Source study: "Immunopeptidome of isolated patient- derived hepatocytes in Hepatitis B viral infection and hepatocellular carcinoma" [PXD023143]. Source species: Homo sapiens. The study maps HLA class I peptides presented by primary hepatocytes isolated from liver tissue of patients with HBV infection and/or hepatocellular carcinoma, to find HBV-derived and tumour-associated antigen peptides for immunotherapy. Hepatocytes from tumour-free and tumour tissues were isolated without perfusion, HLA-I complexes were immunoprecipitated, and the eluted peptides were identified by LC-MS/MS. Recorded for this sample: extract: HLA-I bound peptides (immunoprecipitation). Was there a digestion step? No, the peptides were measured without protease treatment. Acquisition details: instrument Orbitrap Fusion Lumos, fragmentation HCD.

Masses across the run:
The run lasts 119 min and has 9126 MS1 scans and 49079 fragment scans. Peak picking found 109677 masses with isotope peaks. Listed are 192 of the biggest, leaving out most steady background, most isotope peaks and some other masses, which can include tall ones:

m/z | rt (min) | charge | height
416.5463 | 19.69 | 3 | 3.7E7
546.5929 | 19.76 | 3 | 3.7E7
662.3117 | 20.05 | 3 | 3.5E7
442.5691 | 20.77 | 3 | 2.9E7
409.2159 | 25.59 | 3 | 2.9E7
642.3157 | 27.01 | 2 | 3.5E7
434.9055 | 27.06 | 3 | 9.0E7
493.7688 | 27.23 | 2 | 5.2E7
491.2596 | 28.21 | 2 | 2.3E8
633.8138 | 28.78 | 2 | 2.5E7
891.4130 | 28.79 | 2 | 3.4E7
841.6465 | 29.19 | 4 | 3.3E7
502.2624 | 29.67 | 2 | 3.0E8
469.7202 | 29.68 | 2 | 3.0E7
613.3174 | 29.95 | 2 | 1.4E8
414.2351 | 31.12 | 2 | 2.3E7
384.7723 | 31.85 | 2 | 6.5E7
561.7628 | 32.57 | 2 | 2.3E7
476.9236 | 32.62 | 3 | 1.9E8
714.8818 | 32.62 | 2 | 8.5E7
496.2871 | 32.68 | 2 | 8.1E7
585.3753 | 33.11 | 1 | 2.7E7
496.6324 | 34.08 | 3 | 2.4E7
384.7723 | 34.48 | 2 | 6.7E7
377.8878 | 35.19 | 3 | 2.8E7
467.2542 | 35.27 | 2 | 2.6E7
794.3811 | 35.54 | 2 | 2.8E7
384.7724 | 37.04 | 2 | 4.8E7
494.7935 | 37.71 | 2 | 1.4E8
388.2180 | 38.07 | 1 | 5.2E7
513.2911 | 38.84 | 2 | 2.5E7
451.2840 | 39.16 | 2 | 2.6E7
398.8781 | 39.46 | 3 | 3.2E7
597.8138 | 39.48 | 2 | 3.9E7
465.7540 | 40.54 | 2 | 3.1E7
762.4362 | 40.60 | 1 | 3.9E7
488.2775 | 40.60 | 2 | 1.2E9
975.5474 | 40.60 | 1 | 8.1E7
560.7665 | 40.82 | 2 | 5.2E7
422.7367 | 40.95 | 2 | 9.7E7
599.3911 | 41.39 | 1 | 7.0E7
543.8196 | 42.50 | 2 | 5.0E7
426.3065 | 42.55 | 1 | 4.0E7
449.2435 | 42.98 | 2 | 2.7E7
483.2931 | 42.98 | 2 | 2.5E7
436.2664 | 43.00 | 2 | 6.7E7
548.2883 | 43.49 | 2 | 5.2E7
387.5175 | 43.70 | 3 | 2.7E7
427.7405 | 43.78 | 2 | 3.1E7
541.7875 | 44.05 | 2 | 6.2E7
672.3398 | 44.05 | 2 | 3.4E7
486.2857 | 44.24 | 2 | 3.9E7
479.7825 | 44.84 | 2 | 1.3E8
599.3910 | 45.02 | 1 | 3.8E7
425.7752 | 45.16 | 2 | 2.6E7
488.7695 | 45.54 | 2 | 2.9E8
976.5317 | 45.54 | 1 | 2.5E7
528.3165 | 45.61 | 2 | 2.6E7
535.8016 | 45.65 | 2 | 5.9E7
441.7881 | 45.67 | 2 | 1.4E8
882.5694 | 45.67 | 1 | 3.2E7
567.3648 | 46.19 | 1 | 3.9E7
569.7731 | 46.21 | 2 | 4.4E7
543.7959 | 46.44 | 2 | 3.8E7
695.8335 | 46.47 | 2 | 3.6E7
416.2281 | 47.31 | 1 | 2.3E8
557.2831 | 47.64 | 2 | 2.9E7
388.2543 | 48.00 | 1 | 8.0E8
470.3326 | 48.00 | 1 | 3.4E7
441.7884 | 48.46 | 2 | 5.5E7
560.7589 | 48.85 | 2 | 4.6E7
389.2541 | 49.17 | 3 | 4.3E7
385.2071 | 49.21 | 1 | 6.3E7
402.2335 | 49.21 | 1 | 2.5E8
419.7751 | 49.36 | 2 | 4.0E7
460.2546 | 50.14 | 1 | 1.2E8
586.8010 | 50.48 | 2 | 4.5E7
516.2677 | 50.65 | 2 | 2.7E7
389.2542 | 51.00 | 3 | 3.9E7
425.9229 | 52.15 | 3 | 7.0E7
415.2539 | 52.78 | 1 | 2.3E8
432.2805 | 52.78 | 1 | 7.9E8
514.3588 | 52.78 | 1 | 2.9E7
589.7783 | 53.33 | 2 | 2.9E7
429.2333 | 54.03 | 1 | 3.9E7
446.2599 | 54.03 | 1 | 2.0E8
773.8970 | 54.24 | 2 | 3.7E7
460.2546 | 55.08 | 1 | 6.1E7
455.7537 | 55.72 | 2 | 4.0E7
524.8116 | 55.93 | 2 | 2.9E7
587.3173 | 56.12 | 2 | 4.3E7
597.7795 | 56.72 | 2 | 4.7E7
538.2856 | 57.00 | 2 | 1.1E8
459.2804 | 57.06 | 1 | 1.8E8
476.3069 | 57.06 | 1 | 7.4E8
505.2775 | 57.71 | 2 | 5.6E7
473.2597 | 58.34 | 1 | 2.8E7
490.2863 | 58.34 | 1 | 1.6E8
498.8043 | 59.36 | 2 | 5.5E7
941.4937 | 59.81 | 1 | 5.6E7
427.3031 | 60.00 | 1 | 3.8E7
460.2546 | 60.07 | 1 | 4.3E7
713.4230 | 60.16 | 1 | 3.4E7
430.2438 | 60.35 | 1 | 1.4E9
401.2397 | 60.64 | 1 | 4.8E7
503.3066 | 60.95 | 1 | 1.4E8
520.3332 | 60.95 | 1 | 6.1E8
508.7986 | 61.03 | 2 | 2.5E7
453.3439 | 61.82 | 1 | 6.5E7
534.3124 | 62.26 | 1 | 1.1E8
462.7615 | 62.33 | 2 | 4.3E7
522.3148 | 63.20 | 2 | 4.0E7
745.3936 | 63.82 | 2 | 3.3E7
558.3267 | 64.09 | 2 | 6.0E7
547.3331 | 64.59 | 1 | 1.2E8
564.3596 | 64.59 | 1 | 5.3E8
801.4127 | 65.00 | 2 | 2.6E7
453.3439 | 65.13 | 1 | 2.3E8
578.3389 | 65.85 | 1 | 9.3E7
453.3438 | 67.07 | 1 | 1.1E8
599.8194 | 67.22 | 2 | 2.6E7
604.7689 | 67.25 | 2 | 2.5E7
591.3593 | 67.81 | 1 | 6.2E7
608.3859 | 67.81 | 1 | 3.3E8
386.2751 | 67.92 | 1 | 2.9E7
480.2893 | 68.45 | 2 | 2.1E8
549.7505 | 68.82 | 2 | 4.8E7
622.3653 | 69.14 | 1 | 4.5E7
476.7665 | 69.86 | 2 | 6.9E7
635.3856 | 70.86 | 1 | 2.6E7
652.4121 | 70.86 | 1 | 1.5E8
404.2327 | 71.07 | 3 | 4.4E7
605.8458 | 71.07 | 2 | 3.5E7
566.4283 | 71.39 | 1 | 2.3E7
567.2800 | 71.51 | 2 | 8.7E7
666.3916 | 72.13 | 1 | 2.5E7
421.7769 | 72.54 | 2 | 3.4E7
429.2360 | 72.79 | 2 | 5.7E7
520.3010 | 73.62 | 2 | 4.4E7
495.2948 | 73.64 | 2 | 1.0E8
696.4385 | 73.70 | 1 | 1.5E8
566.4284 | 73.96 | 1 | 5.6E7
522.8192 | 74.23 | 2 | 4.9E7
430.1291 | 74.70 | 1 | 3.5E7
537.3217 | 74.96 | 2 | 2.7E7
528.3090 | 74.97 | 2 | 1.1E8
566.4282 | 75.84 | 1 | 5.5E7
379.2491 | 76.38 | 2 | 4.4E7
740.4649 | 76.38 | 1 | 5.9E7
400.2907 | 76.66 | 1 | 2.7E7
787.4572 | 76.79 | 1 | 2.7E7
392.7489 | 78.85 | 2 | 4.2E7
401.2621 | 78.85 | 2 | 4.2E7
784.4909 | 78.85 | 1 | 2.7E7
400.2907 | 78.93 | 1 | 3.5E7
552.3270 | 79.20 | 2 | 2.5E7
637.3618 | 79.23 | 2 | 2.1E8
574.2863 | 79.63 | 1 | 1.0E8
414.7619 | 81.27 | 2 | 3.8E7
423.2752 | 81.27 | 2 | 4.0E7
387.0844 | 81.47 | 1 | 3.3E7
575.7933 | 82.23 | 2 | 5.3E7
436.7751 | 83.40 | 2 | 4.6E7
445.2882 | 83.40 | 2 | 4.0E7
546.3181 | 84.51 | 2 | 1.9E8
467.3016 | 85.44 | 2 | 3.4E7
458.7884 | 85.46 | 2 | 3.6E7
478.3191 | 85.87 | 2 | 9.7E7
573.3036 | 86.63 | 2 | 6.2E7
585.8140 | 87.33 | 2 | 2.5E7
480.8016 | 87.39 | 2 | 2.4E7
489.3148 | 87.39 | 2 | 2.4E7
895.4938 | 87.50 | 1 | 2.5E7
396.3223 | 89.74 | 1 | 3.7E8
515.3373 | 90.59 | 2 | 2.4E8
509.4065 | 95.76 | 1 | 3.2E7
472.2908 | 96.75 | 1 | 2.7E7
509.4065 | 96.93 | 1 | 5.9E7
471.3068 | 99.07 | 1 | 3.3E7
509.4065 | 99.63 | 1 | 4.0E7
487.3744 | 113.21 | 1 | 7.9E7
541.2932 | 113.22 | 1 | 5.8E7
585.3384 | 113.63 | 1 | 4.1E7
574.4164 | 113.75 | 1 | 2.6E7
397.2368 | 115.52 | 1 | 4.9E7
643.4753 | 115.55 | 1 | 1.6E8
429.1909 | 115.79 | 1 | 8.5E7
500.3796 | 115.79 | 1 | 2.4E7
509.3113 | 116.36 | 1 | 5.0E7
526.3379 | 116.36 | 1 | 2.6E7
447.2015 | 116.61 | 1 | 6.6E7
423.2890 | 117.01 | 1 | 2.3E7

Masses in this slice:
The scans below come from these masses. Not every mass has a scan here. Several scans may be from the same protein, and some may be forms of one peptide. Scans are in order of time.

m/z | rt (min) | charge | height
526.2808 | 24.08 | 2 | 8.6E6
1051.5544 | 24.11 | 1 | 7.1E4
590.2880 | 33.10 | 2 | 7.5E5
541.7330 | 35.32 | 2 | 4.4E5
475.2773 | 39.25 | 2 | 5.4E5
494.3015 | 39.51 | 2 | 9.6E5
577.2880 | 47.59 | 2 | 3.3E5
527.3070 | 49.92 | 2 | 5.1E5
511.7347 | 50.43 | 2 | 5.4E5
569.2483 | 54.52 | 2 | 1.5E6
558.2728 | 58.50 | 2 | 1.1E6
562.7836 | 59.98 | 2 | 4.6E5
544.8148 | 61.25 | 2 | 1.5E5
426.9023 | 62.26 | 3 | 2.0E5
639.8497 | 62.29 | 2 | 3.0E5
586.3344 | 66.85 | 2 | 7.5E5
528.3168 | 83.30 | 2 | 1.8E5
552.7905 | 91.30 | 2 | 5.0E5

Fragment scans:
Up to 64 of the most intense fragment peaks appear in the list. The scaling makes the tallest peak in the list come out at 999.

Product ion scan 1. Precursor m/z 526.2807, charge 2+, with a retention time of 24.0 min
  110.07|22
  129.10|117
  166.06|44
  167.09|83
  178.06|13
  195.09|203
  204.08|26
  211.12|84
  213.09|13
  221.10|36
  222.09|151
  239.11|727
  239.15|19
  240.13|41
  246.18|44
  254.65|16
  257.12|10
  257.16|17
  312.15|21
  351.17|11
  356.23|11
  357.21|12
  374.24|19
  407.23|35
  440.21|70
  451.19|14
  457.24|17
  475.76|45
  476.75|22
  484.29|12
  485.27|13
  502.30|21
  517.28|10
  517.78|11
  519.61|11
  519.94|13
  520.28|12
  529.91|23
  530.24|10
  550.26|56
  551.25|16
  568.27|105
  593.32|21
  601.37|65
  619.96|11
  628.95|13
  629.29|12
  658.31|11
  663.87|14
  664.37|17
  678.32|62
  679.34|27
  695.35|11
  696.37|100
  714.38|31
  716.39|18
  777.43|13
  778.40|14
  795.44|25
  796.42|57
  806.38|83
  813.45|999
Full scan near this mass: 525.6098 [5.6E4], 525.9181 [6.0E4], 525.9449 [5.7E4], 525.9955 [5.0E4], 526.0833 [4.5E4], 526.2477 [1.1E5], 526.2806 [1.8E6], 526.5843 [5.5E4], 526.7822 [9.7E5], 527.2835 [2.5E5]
Matches:
#1 THPDVQQKV [confident]
Source protein: Cytochrome P450 3A7 (CYP3A7, P24462)
Fragment annotation:
- Imm-H, 110.07
- a2+, 211.12
- internal PD, 213.09
- b2-H2O+, 221.10
- b2+, 239.11
- y2+, 246.18
- internal QQ, 257.12
- internal QK, 257.16
- internal PDV, 312.15
- y3-H2O+, 356.23
- y3-NH3+, 357.21
- y3+, 374.24
- y7++, 407.23
- internal PDVQ, 440.21
- b4+, 451.19
- y8++, 475.76
- y4-H2O+, 484.29
- y4-NH3+, 485.27
- y4+, 502.30
- parent-H2O++, 517.28
- parent-H2O++ iso1, 517.78
- b5+, 550.26
- internal PDVQQ, 568.27
- y5+, 601.37
- b6+, 678.32
- internal PDVQQK, 696.37
- y6+, 716.39
- y7-H2O+, 795.44
- y7-NH3+, 796.42
- b7+, 806.38
- y7+, 813.45

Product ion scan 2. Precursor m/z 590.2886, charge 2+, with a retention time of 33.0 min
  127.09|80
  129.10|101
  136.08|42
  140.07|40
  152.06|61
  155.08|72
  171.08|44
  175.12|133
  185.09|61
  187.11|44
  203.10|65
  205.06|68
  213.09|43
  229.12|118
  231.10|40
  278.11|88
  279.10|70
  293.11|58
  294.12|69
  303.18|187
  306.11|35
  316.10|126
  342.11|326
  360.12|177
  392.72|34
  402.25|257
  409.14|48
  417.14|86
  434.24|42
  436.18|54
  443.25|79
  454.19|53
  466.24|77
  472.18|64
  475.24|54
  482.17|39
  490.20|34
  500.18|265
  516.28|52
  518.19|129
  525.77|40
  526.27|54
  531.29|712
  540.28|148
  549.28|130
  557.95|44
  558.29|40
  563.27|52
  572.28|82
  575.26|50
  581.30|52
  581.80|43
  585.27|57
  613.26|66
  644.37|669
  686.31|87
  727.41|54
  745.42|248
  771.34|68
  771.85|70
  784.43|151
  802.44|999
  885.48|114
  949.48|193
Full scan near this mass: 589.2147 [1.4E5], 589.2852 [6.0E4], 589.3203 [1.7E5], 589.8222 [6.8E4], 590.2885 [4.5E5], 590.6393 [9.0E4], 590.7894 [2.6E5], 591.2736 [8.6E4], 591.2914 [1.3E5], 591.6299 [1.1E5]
Matches:
#1 ETM[Oxidation]GTIEVQR [confident]
Source protein: Mitochondrial import receptor subunit TOM70 (TOMM70, O94826)
Fragment annotation:
- y1+, 175.12
- a2+, 203.10
- internal M[Oxidation]G, 205.06
- b2-H2O+, 213.09
- internal EV, 229.12
- b2+, 231.10
- y2+, 303.18
- internal TM[Oxidation]G, 306.11
- b3-H2O+, 360.12
- y7-H2O++, 392.72
- y3+, 402.25
- b4-H2O+, 417.14
- y8-CH4SO++, 443.25
- y8-H2O++, 466.24
- y8++, 475.24
- b5-H2O+, 518.19
- y9++, 525.77
- y4+, 531.29
- parent-CH4SO++, 558.29
- y5+, 644.37
- y6-H2O+, 727.41
- y6+, 745.42
- y7-H2O+, 784.43
- y7+, 802.44
- y8-CH4SO+, 885.48
- y8+, 949.48

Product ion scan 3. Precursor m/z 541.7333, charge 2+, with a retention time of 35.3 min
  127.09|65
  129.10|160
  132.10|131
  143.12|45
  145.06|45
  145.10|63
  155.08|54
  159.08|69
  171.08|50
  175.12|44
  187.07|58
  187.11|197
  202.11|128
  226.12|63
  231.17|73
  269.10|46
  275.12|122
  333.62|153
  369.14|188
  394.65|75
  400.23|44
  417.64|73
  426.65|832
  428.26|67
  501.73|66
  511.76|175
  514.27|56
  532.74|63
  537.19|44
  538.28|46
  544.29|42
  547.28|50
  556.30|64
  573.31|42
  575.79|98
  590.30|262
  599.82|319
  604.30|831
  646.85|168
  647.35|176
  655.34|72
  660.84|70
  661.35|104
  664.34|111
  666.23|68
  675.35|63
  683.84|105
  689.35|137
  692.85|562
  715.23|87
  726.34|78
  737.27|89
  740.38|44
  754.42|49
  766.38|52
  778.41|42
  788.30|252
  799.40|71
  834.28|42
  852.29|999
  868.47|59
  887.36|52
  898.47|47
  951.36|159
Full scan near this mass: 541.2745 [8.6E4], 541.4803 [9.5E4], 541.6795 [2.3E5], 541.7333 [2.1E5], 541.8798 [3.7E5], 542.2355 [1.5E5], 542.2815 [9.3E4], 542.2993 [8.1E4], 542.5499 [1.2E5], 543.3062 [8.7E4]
Matches:
#1 HHM[Oxidation]DEADVL [confident]
Source protein: Phospholipid-transporting ATPase ABCA1 (ABCA1, O95477)
Fragment annotation:
- y1+, 132.10
- y2+, 231.17
- b4++, 269.10
- b2+, 275.12
- b5++, 333.62
- b6++, 369.14
- b7-H2O++, 417.64
- b7++, 426.65
- b4+, 537.19
- b5+, 666.23
- b6+, 737.27
- b7-CH4SO+, 788.30
- b7-H2O+, 834.28
- b7+, 852.29
- b8-CH4SO+, 887.36
- b8+, 951.36

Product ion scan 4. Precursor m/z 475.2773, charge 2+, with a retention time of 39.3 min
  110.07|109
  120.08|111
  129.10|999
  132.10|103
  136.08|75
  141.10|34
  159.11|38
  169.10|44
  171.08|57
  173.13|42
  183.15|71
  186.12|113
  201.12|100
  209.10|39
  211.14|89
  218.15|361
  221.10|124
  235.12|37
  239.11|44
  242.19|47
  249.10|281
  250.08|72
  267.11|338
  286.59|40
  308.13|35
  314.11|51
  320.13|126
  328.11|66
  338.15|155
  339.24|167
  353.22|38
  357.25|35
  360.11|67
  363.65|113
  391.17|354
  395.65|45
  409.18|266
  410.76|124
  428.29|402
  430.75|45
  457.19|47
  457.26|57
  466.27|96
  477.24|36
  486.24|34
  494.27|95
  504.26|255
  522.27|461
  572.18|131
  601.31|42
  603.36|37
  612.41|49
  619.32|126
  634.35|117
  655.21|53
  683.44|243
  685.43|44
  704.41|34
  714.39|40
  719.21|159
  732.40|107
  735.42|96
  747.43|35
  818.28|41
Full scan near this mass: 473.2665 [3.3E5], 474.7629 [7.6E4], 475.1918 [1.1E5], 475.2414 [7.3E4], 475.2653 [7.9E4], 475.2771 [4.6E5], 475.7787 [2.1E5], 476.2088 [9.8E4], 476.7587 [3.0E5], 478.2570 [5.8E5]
Matches:
#1 EHAAIPLKA [confident]
Source protein: Dedicator of cytokinesis protein 2 (DOCK2, Q92608)
Fragment annotation:
- Imm-H, 110.07
- internal IP-CO, 183.15
- y2-NH3+, 201.12
- internal HA, 209.10
- internal IP, 211.14
- y2+, 218.15
- a2+, 239.11
- internal LK, 242.19
- b2-H2O+, 249.10
- b2+, 267.11
- b3-H2O+, 320.13
- b3+, 338.15
- internal PLK, 339.24
- internal AAIP, 353.22
- b4-H2O+, 391.17
- b4+, 409.18
- y8++, 410.76
- y4+, 428.29
- b8++, 430.75
- parent-H2O++, 466.27
- a5+, 494.27
- b5-H2O+, 504.26
- b5+, 522.27
- b6-H2O+, 601.31
- y6+, 612.41
- b6+, 619.32
- y7+, 683.44
- a7+, 704.41
- b7-H2O+, 714.39
- b7+, 732.40

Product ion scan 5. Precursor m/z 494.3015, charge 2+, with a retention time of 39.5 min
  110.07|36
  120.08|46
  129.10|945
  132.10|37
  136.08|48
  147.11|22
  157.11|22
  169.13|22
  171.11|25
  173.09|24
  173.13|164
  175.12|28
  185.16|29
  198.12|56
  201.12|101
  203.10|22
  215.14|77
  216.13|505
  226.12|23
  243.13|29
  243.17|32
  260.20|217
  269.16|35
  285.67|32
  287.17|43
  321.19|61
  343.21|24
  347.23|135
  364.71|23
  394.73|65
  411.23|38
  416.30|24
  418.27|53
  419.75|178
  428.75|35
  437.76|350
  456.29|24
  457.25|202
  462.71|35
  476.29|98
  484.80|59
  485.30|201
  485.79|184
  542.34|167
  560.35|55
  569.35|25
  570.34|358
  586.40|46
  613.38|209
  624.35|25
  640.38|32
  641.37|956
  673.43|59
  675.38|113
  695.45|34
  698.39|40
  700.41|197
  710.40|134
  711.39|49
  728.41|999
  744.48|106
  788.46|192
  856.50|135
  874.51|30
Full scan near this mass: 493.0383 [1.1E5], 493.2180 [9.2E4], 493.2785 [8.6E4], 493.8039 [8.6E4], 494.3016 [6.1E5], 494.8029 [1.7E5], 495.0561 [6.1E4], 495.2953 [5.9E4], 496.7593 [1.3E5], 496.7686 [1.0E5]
Matches:
#1 RSVNIASKL [confident]
Source protein: Bromodomain adjacent to zinc finger domain protein 1A (BAZ1A, Q9NRL2)
Fragment annotation:
- y1+, 132.10
- internal SK-H2O, 198.12
- y4-NH3++, 201.12
- internal SK, 216.13
- y2-NH3+, 243.17
- y2+, 260.20
- internal ASK-H2O, 269.16
- b5++, 285.67
- internal ASK, 287.17
- b6++, 321.19
- b3+, 343.21
- y3+, 347.23
- b7++, 364.71
- y4+, 418.27
- b8-H2O++, 419.75
- b8++, 428.75
- b4+, 457.25
- parent-H2O++, 485.30
- parent-NH3++, 485.79
- a5+, 542.34
- b5+, 570.34
- a6+, 613.38
- b6-NH3+, 624.35
- b6+, 641.37
- a7+, 700.41
- b7-H2O+, 710.40
- b7+, 728.41
- b8+, 856.50

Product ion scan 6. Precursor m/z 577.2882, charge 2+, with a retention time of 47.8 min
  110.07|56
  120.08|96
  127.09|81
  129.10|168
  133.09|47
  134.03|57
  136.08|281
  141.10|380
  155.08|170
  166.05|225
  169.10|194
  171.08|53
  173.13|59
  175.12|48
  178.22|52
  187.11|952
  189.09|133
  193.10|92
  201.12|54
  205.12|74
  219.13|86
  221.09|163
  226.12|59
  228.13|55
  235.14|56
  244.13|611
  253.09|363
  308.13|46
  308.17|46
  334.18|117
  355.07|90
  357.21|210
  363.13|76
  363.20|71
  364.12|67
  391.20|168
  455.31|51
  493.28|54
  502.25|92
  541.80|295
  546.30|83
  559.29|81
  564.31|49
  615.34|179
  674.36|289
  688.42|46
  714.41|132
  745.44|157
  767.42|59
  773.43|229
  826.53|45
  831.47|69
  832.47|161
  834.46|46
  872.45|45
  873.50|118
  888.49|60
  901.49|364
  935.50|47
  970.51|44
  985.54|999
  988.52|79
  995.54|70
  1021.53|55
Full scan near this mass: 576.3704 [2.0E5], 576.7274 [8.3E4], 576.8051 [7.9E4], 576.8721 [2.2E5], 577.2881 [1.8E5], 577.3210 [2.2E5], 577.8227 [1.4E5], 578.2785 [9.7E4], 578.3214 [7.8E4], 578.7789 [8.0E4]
Matches:
#1 ERFLQVQSM[Oxidation] [confident]
Source protein: Dedicator of cytokinesis protein 2 (DOCK2, Q92608)
Fragment annotation:
- Imm-F, 120.08
- y1+, 166.05
- y2-CH4SO+, 189.09
- y2+, 253.09
- y3-H2O+, 363.13
- y3-NH3+, 364.12
- b4+, 546.30
- b5+, 674.36
- a6+, 745.44
- b6+, 773.43
- a7+, 873.50
- b7+, 901.49
- b8-H2O+, 970.51
- b8+, 988.52

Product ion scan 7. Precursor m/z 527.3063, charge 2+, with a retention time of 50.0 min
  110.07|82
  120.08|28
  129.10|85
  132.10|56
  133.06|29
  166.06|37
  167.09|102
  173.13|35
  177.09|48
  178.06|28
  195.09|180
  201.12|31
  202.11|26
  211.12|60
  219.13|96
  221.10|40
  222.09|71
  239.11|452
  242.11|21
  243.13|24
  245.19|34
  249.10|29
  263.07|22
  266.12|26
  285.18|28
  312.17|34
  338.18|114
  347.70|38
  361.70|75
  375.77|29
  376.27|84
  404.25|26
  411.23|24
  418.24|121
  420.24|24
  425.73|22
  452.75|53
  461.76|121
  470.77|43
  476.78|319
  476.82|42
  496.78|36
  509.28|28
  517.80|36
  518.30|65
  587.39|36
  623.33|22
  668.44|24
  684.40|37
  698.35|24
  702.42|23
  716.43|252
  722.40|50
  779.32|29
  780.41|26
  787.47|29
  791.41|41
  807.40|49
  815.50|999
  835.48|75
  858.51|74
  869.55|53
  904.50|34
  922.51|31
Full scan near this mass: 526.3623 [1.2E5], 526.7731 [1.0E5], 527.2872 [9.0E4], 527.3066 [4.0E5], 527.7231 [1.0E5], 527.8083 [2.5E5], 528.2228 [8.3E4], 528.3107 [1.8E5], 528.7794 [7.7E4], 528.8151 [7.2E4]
Matches:
#1 THVERVLSL [confident]
Source protein: Tyrosine-protein phosphatase non-receptor type 23 (PTPN23, Q9H3S7)
Fragment annotation:
- Imm-H, 110.07
- y1+, 132.10
- y2-H2O+, 201.12
- a2+, 211.12
- y2+, 219.13
- b2-H2O+, 221.10
- b2+, 239.11
- b5++, 312.17
- b3+, 338.18
- b6++, 361.70
- b7++, 418.24
- b8-H2O++, 452.75
- b8++, 461.76
- y8++, 476.78
- parent-H2O++, 518.30
- y5+, 587.39
- b5+, 623.33
- y6+, 716.43
- b6+, 722.40
- y7+, 815.50
- b7+, 835.48
- b8-H2O+, 904.50
- b8+, 922.51

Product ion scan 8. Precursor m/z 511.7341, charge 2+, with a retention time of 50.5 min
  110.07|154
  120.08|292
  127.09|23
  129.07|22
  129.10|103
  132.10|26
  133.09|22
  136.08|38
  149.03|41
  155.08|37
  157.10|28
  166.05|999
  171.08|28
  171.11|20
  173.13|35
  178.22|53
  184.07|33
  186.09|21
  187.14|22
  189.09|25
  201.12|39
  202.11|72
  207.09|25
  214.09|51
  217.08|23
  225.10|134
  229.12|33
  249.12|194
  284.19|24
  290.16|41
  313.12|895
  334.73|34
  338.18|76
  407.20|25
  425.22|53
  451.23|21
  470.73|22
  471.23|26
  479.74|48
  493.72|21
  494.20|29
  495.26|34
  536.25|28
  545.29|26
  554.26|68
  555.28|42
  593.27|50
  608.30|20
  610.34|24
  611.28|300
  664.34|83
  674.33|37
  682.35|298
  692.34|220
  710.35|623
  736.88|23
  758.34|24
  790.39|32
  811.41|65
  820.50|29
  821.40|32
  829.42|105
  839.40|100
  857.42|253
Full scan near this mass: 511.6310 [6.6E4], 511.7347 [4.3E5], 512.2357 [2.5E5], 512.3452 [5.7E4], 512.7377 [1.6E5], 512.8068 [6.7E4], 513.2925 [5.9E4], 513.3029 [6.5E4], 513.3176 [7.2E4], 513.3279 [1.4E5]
Matches:
#1 HSLSEGVFM[Oxidation] [confident]
Source protein: S-adenosylmethionine synthase isoform type-1 (MAT1A, Q00266)
Fragment annotation:
- Imm-H, 110.07
- Imm-F, 120.08
- internal GV-CO, 129.10
- internal GV, 157.10
- y1+, 166.05
- internal SL-CO, 173.13
- internal SE-CO, 189.09
- internal SL, 201.12
- b2-H2O+, 207.09
- internal SE, 217.08
- b2+, 225.10
- y2-CH4SO+, 249.12
- y2+, 313.12
- b3+, 338.18
- b4-H2O+, 407.20
- b4+, 425.22
- parent-CH4SO++, 479.74
- b5-H2O+, 536.25
- b5+, 554.26
- b6-H2O+, 593.27
- b6+, 611.28
- a7+, 682.35
- b7-H2O+, 692.34
- b7+, 710.35
- a8+, 829.42
- b8-H2O+, 839.40
- b8+, 857.42

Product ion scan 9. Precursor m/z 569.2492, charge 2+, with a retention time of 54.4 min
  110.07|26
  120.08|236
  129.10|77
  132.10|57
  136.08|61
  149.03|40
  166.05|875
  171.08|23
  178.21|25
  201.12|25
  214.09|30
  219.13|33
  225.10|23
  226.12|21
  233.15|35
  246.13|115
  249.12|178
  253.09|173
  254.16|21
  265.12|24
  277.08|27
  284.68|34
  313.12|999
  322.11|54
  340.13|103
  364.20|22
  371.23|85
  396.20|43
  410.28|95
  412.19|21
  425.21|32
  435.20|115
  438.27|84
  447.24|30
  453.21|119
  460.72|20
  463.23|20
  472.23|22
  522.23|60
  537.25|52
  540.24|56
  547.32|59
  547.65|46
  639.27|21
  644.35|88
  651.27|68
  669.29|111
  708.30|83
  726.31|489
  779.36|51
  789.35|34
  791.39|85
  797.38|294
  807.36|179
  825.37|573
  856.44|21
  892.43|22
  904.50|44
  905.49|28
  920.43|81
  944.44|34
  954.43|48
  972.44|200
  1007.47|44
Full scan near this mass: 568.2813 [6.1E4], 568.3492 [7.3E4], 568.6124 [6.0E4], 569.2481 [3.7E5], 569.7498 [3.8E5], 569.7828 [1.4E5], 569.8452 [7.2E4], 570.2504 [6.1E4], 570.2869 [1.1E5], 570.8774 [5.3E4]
Relative to scan 8, this peptide measures about 115.03 Da heavier. Shared peaks include scan 8's y1+ and y2+. Shifted by that mass: that scan's b2+ to 340.13 (b3+ here), b3+ to 453.21 (b4+ here), b4+ to 540.24 (b5+ here), b5+ to 669.29 (b6+ here), b6+ to 726.31 (b7+ here).
Matches:
#1 DHSLSEGVFM[Oxidation] [confident]
Source protein: S-adenosylmethionine synthase isoform type-1 (MAT1A, Q00266)
Fragment annotation:
- Imm-H, 110.07
- Imm-F, 120.08
- y1+, 166.05
- internal SL, 201.12
- a2+, 225.10
- y2-CH4SO+, 249.12
- b2+, 253.09
- y2+, 313.12
- b3-H2O+, 322.11
- b3+, 340.13
- y3+, 412.19
- a4+, 425.21
- b4-H2O+, 435.20
- b4+, 453.21
- b5-H2O+, 522.23
- parent-CH4SO++, 537.25
- b5+, 540.24
- b6-H2O+, 651.27
- b6+, 669.29
- b7-H2O+, 708.30
- b7+, 726.31
- a8+, 797.38
- b8-H2O+, 807.36
- b8+, 825.37
- a9+, 944.44
- b9-H2O+, 954.43
- b9+, 972.44

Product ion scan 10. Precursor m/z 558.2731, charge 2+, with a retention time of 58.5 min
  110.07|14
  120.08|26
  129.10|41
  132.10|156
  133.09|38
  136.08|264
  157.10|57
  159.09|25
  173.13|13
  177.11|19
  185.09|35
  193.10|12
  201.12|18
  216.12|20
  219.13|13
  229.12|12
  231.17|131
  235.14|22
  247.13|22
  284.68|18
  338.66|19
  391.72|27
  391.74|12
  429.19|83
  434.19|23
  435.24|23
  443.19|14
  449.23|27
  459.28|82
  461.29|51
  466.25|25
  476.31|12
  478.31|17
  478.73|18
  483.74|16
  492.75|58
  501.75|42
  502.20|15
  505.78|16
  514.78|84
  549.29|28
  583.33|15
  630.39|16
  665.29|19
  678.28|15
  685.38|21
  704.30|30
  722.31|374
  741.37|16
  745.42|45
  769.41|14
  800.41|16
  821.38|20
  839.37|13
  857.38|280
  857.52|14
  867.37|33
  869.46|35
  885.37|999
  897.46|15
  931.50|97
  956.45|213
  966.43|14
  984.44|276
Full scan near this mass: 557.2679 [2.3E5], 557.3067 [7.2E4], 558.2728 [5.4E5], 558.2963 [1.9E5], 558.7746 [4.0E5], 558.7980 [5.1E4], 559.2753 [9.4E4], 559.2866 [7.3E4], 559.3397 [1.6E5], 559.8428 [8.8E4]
Matches:
#1 ERDYTGYVL [confident]
Source protein: DnaJ homolog subfamily C member 16 (DNAJC16, Q9Y2G8)
Fragment annotation:
- y1+, 132.10
- Imm-Y, 136.08
- y2+, 231.17
- b7-H2O++, 434.19
- b7++, 443.19
- b5+, 665.29
- b6-H2O+, 704.30
- b6+, 722.31
- a7+, 857.38
- b7-H2O+, 867.37
- b7+, 885.37
- a8+, 956.45
- b8-H2O+, 966.43
- b8+, 984.44

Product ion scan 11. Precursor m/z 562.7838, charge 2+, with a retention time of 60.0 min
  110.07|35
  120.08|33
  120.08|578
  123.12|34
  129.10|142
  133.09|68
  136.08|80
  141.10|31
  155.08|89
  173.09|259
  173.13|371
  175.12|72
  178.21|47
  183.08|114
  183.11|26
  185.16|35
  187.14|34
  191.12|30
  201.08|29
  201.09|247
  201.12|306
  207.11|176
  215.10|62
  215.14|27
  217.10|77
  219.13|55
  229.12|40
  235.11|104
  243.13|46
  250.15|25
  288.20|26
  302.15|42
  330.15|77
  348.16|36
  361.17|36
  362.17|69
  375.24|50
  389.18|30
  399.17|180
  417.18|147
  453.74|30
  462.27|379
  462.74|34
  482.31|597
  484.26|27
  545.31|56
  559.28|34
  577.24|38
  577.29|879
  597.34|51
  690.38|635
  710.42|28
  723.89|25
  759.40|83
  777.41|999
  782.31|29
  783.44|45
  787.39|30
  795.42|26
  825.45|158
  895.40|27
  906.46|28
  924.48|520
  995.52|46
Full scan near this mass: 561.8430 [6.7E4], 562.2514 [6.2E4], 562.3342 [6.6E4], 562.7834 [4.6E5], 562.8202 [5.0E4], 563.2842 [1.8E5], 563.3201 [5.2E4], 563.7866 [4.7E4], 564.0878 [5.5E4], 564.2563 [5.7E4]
Matches:
#1 EAFSLDSSLR [confident]
Source protein: Tyrosine-protein phosphatase non-receptor type 23 (PTPN23, Q9H3S7)
Fragment annotation:
- Imm-F, 120.08
- a2+, 173.09
- internal SL-CO, 173.13
- y1+, 175.12
- b2-H2O+, 183.08
- internal SL-H2O, 183.11
- b2+, 201.09
- internal SL, 201.12
- internal FS-CO, 207.11
- internal FS-H2O, 217.10
- internal LD, 229.12
- internal FS, 235.11
- y2+, 288.20
- b3-H2O+, 330.15
- b3+, 348.16
- y3+, 375.24
- b4-H2O+, 417.18
- y8-H2O++, 453.74
- y4+, 462.27
- y8++, 462.74
- y5-H2O+, 559.28
- y5+, 577.29
- y6+, 690.38
- y7-H2O+, 759.40
- y7+, 777.41
- y8-H2O+, 906.46
- y8+, 924.48
- y9+, 995.52

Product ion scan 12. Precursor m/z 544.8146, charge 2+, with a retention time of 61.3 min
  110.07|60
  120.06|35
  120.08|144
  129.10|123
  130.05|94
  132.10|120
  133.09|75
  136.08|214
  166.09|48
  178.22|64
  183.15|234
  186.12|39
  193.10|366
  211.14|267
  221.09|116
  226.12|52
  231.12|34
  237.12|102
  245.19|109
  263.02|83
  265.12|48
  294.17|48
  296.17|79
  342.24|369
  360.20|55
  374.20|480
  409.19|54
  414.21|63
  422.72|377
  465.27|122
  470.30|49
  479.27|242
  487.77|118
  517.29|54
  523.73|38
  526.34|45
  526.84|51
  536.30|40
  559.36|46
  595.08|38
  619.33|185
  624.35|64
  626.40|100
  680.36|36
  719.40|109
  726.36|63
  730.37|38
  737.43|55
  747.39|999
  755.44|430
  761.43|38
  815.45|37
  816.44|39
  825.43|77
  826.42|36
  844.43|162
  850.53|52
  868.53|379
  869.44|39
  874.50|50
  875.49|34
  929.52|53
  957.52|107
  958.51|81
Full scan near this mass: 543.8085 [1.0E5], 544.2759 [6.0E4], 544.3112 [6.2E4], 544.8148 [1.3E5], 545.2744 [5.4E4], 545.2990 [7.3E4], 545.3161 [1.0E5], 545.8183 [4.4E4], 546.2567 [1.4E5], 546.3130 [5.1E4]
Matches:
#1 HRDPLQPLL [confident]
Source protein: Neurexin-2 (NRXN2, Q9P2S2)
Fragment annotation:
- Imm-H, 110.07
- y1+, 132.10
- internal PL-CO, 183.15
- internal PL, 211.14
- internal QP, 226.12
- y2+, 245.19
- b2+, 294.17
- y3+, 342.24
- b6++, 374.20
- b3+, 409.19
- b7-NH3++, 414.21
- b7++, 422.72
- y4+, 470.30
- b8++, 479.27
- parent-NH3++, 536.30
- b5+, 619.33
- a6+, 719.40
- b6-NH3+, 730.37
- b6+, 747.39
- b8+, 957.52

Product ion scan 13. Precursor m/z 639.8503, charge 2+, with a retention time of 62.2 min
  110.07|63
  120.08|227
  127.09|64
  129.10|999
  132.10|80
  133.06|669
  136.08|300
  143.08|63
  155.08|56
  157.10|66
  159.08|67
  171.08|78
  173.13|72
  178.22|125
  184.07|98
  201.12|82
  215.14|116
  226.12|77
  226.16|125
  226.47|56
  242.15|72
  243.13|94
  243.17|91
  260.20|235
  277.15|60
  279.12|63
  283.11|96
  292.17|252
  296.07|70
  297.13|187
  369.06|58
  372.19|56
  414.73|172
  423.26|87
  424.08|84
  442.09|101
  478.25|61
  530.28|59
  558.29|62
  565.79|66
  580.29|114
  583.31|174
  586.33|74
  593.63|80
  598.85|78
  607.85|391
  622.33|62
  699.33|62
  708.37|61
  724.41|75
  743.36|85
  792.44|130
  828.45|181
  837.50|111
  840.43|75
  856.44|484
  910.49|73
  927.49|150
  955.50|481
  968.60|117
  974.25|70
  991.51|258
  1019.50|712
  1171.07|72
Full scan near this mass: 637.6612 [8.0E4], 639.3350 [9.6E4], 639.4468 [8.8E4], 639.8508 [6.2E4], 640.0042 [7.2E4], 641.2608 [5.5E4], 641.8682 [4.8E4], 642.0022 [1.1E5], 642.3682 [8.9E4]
Matches:
#1 M[Oxidation]YIRYLYKL [confident]
Source protein: Dedicator of cytokinesis protein 2 (DOCK2, Q92608) (or a close relative)
Fragment annotation:
- y1+, 132.10
- Imm-Y, 136.08
- y2-NH3+, 243.17
- y2+, 260.20
- a2+, 283.11
- y3+, 423.26
- b8-NH3++, 565.79
- b4+, 580.29
- parent-CH4SO++, 607.85
- b5+, 743.36
- b6-CH4SO+, 792.44
- a6+, 828.45
- b6+, 856.44
- b7-CH4SO+, 955.50
- y7+, 968.60
- a7+, 991.51
- b7+, 1019.50

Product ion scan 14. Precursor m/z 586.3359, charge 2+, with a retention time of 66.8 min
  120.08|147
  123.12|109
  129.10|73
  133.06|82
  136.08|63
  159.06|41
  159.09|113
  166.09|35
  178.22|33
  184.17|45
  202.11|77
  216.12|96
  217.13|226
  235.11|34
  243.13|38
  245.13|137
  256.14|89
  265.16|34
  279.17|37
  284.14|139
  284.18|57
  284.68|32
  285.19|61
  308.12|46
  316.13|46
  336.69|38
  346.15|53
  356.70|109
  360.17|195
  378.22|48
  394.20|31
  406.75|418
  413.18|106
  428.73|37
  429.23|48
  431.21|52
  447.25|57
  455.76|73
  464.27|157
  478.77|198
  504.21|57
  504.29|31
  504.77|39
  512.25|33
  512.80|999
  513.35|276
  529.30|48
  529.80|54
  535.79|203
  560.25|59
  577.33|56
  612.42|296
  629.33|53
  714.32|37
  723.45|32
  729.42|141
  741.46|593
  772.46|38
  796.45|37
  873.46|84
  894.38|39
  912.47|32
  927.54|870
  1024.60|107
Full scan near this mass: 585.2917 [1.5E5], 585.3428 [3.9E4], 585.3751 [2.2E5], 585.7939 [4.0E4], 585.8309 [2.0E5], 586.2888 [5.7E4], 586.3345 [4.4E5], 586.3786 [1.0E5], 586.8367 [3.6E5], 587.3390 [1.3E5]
Matches:
#1 FPWEVPRKL [confident]
Source protein: S-adenosylmethionine synthase isoform type-1 (MAT1A, Q00266)
Fragment annotation:
- Imm-F, 120.08
- Imm-W, 159.09
- a2+, 217.13
- b2+, 245.13
- internal PW-CO, 256.14
- internal PW, 284.14
- internal WE, 316.13
- internal PWE, 413.18
- b3+, 431.21
- y7-NH3++, 455.76
- y7++, 464.27
- internal PWEV, 512.25
- y8++, 512.80
- y4+, 513.35
- b4+, 560.25
- parent-H2O++, 577.33
- y5+, 612.42
- y6-H2O+, 723.45
- y6+, 741.46
- b7+, 912.47
- y7+, 927.54
- y8+, 1024.60

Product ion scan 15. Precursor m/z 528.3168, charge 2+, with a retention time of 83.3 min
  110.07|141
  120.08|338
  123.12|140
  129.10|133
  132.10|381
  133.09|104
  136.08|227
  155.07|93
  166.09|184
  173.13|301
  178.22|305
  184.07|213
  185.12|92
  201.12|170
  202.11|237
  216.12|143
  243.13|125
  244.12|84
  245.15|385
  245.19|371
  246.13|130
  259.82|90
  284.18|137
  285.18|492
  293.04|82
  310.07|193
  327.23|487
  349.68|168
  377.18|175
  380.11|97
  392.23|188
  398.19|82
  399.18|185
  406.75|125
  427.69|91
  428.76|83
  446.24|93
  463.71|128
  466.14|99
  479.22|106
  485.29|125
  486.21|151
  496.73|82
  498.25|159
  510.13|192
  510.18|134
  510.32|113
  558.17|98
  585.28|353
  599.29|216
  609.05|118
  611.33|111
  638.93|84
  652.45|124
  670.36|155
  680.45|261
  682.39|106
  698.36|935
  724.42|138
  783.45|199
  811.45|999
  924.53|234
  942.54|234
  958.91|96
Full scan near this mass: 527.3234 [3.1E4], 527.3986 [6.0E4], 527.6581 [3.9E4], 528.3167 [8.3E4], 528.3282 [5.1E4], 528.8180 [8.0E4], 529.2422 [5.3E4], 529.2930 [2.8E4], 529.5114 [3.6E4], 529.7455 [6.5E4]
Matches:
#1 ISNFHVLLL [fairly confident]
#2 LNFHVSLLL [doubtful]
The evidence is split between these peptides.
Source protein: Formin-binding protein 4 (FNBP4, Q8N3X1)
Fragment annotation for the first candidate:
- Imm-H, 110.07
- Imm-F, 120.08
- y1+, 132.10
- a2+, 173.13
- b2+, 201.12
- y2+, 245.19
- b6++, 349.68
- internal NFH, 399.18
- internal SNFH, 486.21
- internal NFHV, 498.25
- b5+, 599.29
- a6+, 670.36
- b6+, 698.36
- a7+, 783.45
- b7+, 811.45
- b8+, 924.53
- y8+, 942.54

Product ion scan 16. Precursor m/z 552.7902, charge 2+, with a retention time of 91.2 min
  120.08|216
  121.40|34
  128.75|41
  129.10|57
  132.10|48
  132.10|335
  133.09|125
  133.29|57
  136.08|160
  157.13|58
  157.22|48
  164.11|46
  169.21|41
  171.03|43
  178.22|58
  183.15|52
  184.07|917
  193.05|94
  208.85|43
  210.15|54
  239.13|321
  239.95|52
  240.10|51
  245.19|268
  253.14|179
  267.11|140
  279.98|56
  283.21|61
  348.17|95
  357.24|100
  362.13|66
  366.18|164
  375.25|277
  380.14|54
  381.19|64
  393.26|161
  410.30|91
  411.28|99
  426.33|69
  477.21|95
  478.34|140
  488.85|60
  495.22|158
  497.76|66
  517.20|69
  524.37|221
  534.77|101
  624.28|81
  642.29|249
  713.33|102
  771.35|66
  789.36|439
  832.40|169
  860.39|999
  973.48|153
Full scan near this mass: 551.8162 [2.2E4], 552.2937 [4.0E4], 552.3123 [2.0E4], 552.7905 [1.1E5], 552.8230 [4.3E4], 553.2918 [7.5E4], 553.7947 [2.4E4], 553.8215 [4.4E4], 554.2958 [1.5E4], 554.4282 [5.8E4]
Matches:
#1 EHVEFFALL [confident]
Source protein: Phospholipid-transporting ATPase ABCA1 (ABCA1, O95477)
Fragment annotation:
- Imm-F, 120.08
- y1+, 132.10
- y2+, 245.19
- b2+, 267.11
- b3-H2O+, 348.17
- b3+, 366.18
- b4-H2O+, 477.21
- b4+, 495.22
- b5-H2O+, 624.28
- b5+, 642.29
- b6-H2O+, 771.35
- b6+, 789.36
- a7+, 832.40
- b7+, 860.39
- b8+, 973.48

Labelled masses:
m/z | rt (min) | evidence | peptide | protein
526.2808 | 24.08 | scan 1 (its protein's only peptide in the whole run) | THPDVQQKV | CYP3A7 (rests on one peptide)
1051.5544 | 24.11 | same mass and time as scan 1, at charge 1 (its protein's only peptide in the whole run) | THPDVQQKV | CYP3A7 (rests on one peptide)
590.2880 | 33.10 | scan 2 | ETM[Oxidation]GTIEVQR | TOMM70
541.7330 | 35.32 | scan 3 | HHM[Oxidation]DEADVL | ABCA1
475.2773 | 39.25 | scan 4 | EHAAIPLKA | DOCK2
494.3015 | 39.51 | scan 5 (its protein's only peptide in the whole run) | RSVNIASKL | BAZ1A (rests on one peptide)
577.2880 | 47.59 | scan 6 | ERFLQVQSM[Oxidation] | DOCK2
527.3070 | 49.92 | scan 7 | THVERVLSL | PTPN23
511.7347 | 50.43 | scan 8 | HSLSEGVFM[Oxidation] | MAT1A
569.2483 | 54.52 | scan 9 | DHSLSEGVFM[Oxidation] | MAT1A
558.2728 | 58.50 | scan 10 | ERDYTGYVL | DNAJC16
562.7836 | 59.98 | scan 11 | EAFSLDSSLR | PTPN23
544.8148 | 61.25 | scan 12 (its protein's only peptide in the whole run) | HRDPLQPLL | NRXN2 (rests on one peptide)
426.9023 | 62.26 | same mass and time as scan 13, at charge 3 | M[Oxidation]YIRYLYKL | DOCK2 (or a close relative)
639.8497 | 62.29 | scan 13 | M[Oxidation]YIRYLYKL | DOCK2 (or a close relative)
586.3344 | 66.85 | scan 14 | FPWEVPRKL | MAT1A
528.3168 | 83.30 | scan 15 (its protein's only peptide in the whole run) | ISNFHVLLL | FNBP4 (rests on one peptide)
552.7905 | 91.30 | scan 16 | EHVEFFALL | ABCA1

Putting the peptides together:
- Scans 3 and 16: 2 peptides of Phospholipid-transporting ATPase ABCA1 (ABCA1, O95477). These scans cover residues 1089-1097 and 2005-2013 of its 2261 residues.
- Scans 4, 6 and 13: 3 peptides of Dedicator of cytokinesis protein 2 (DOCK2, Q92608). These scans cover residues 112-120, 1219-1227 and 1737-1745 of its 1830 residues. 1 of the peptides could also come from a close relative.
- Scans 7 and 11: 2 peptides of Tyrosine-protein phosphatase non-receptor type 23 (PTPN23, Q9H3S7). These scans cover residues 1328-1336 and 1586-1595 of its 1636 residues.
- Scans 8, 9 and 14: 3 peptides of S-adenosylmethionine synthase isoform type-1 (MAT1A, Q00266). These scans cover residues 10-19 and 385-393 of its 395 residues.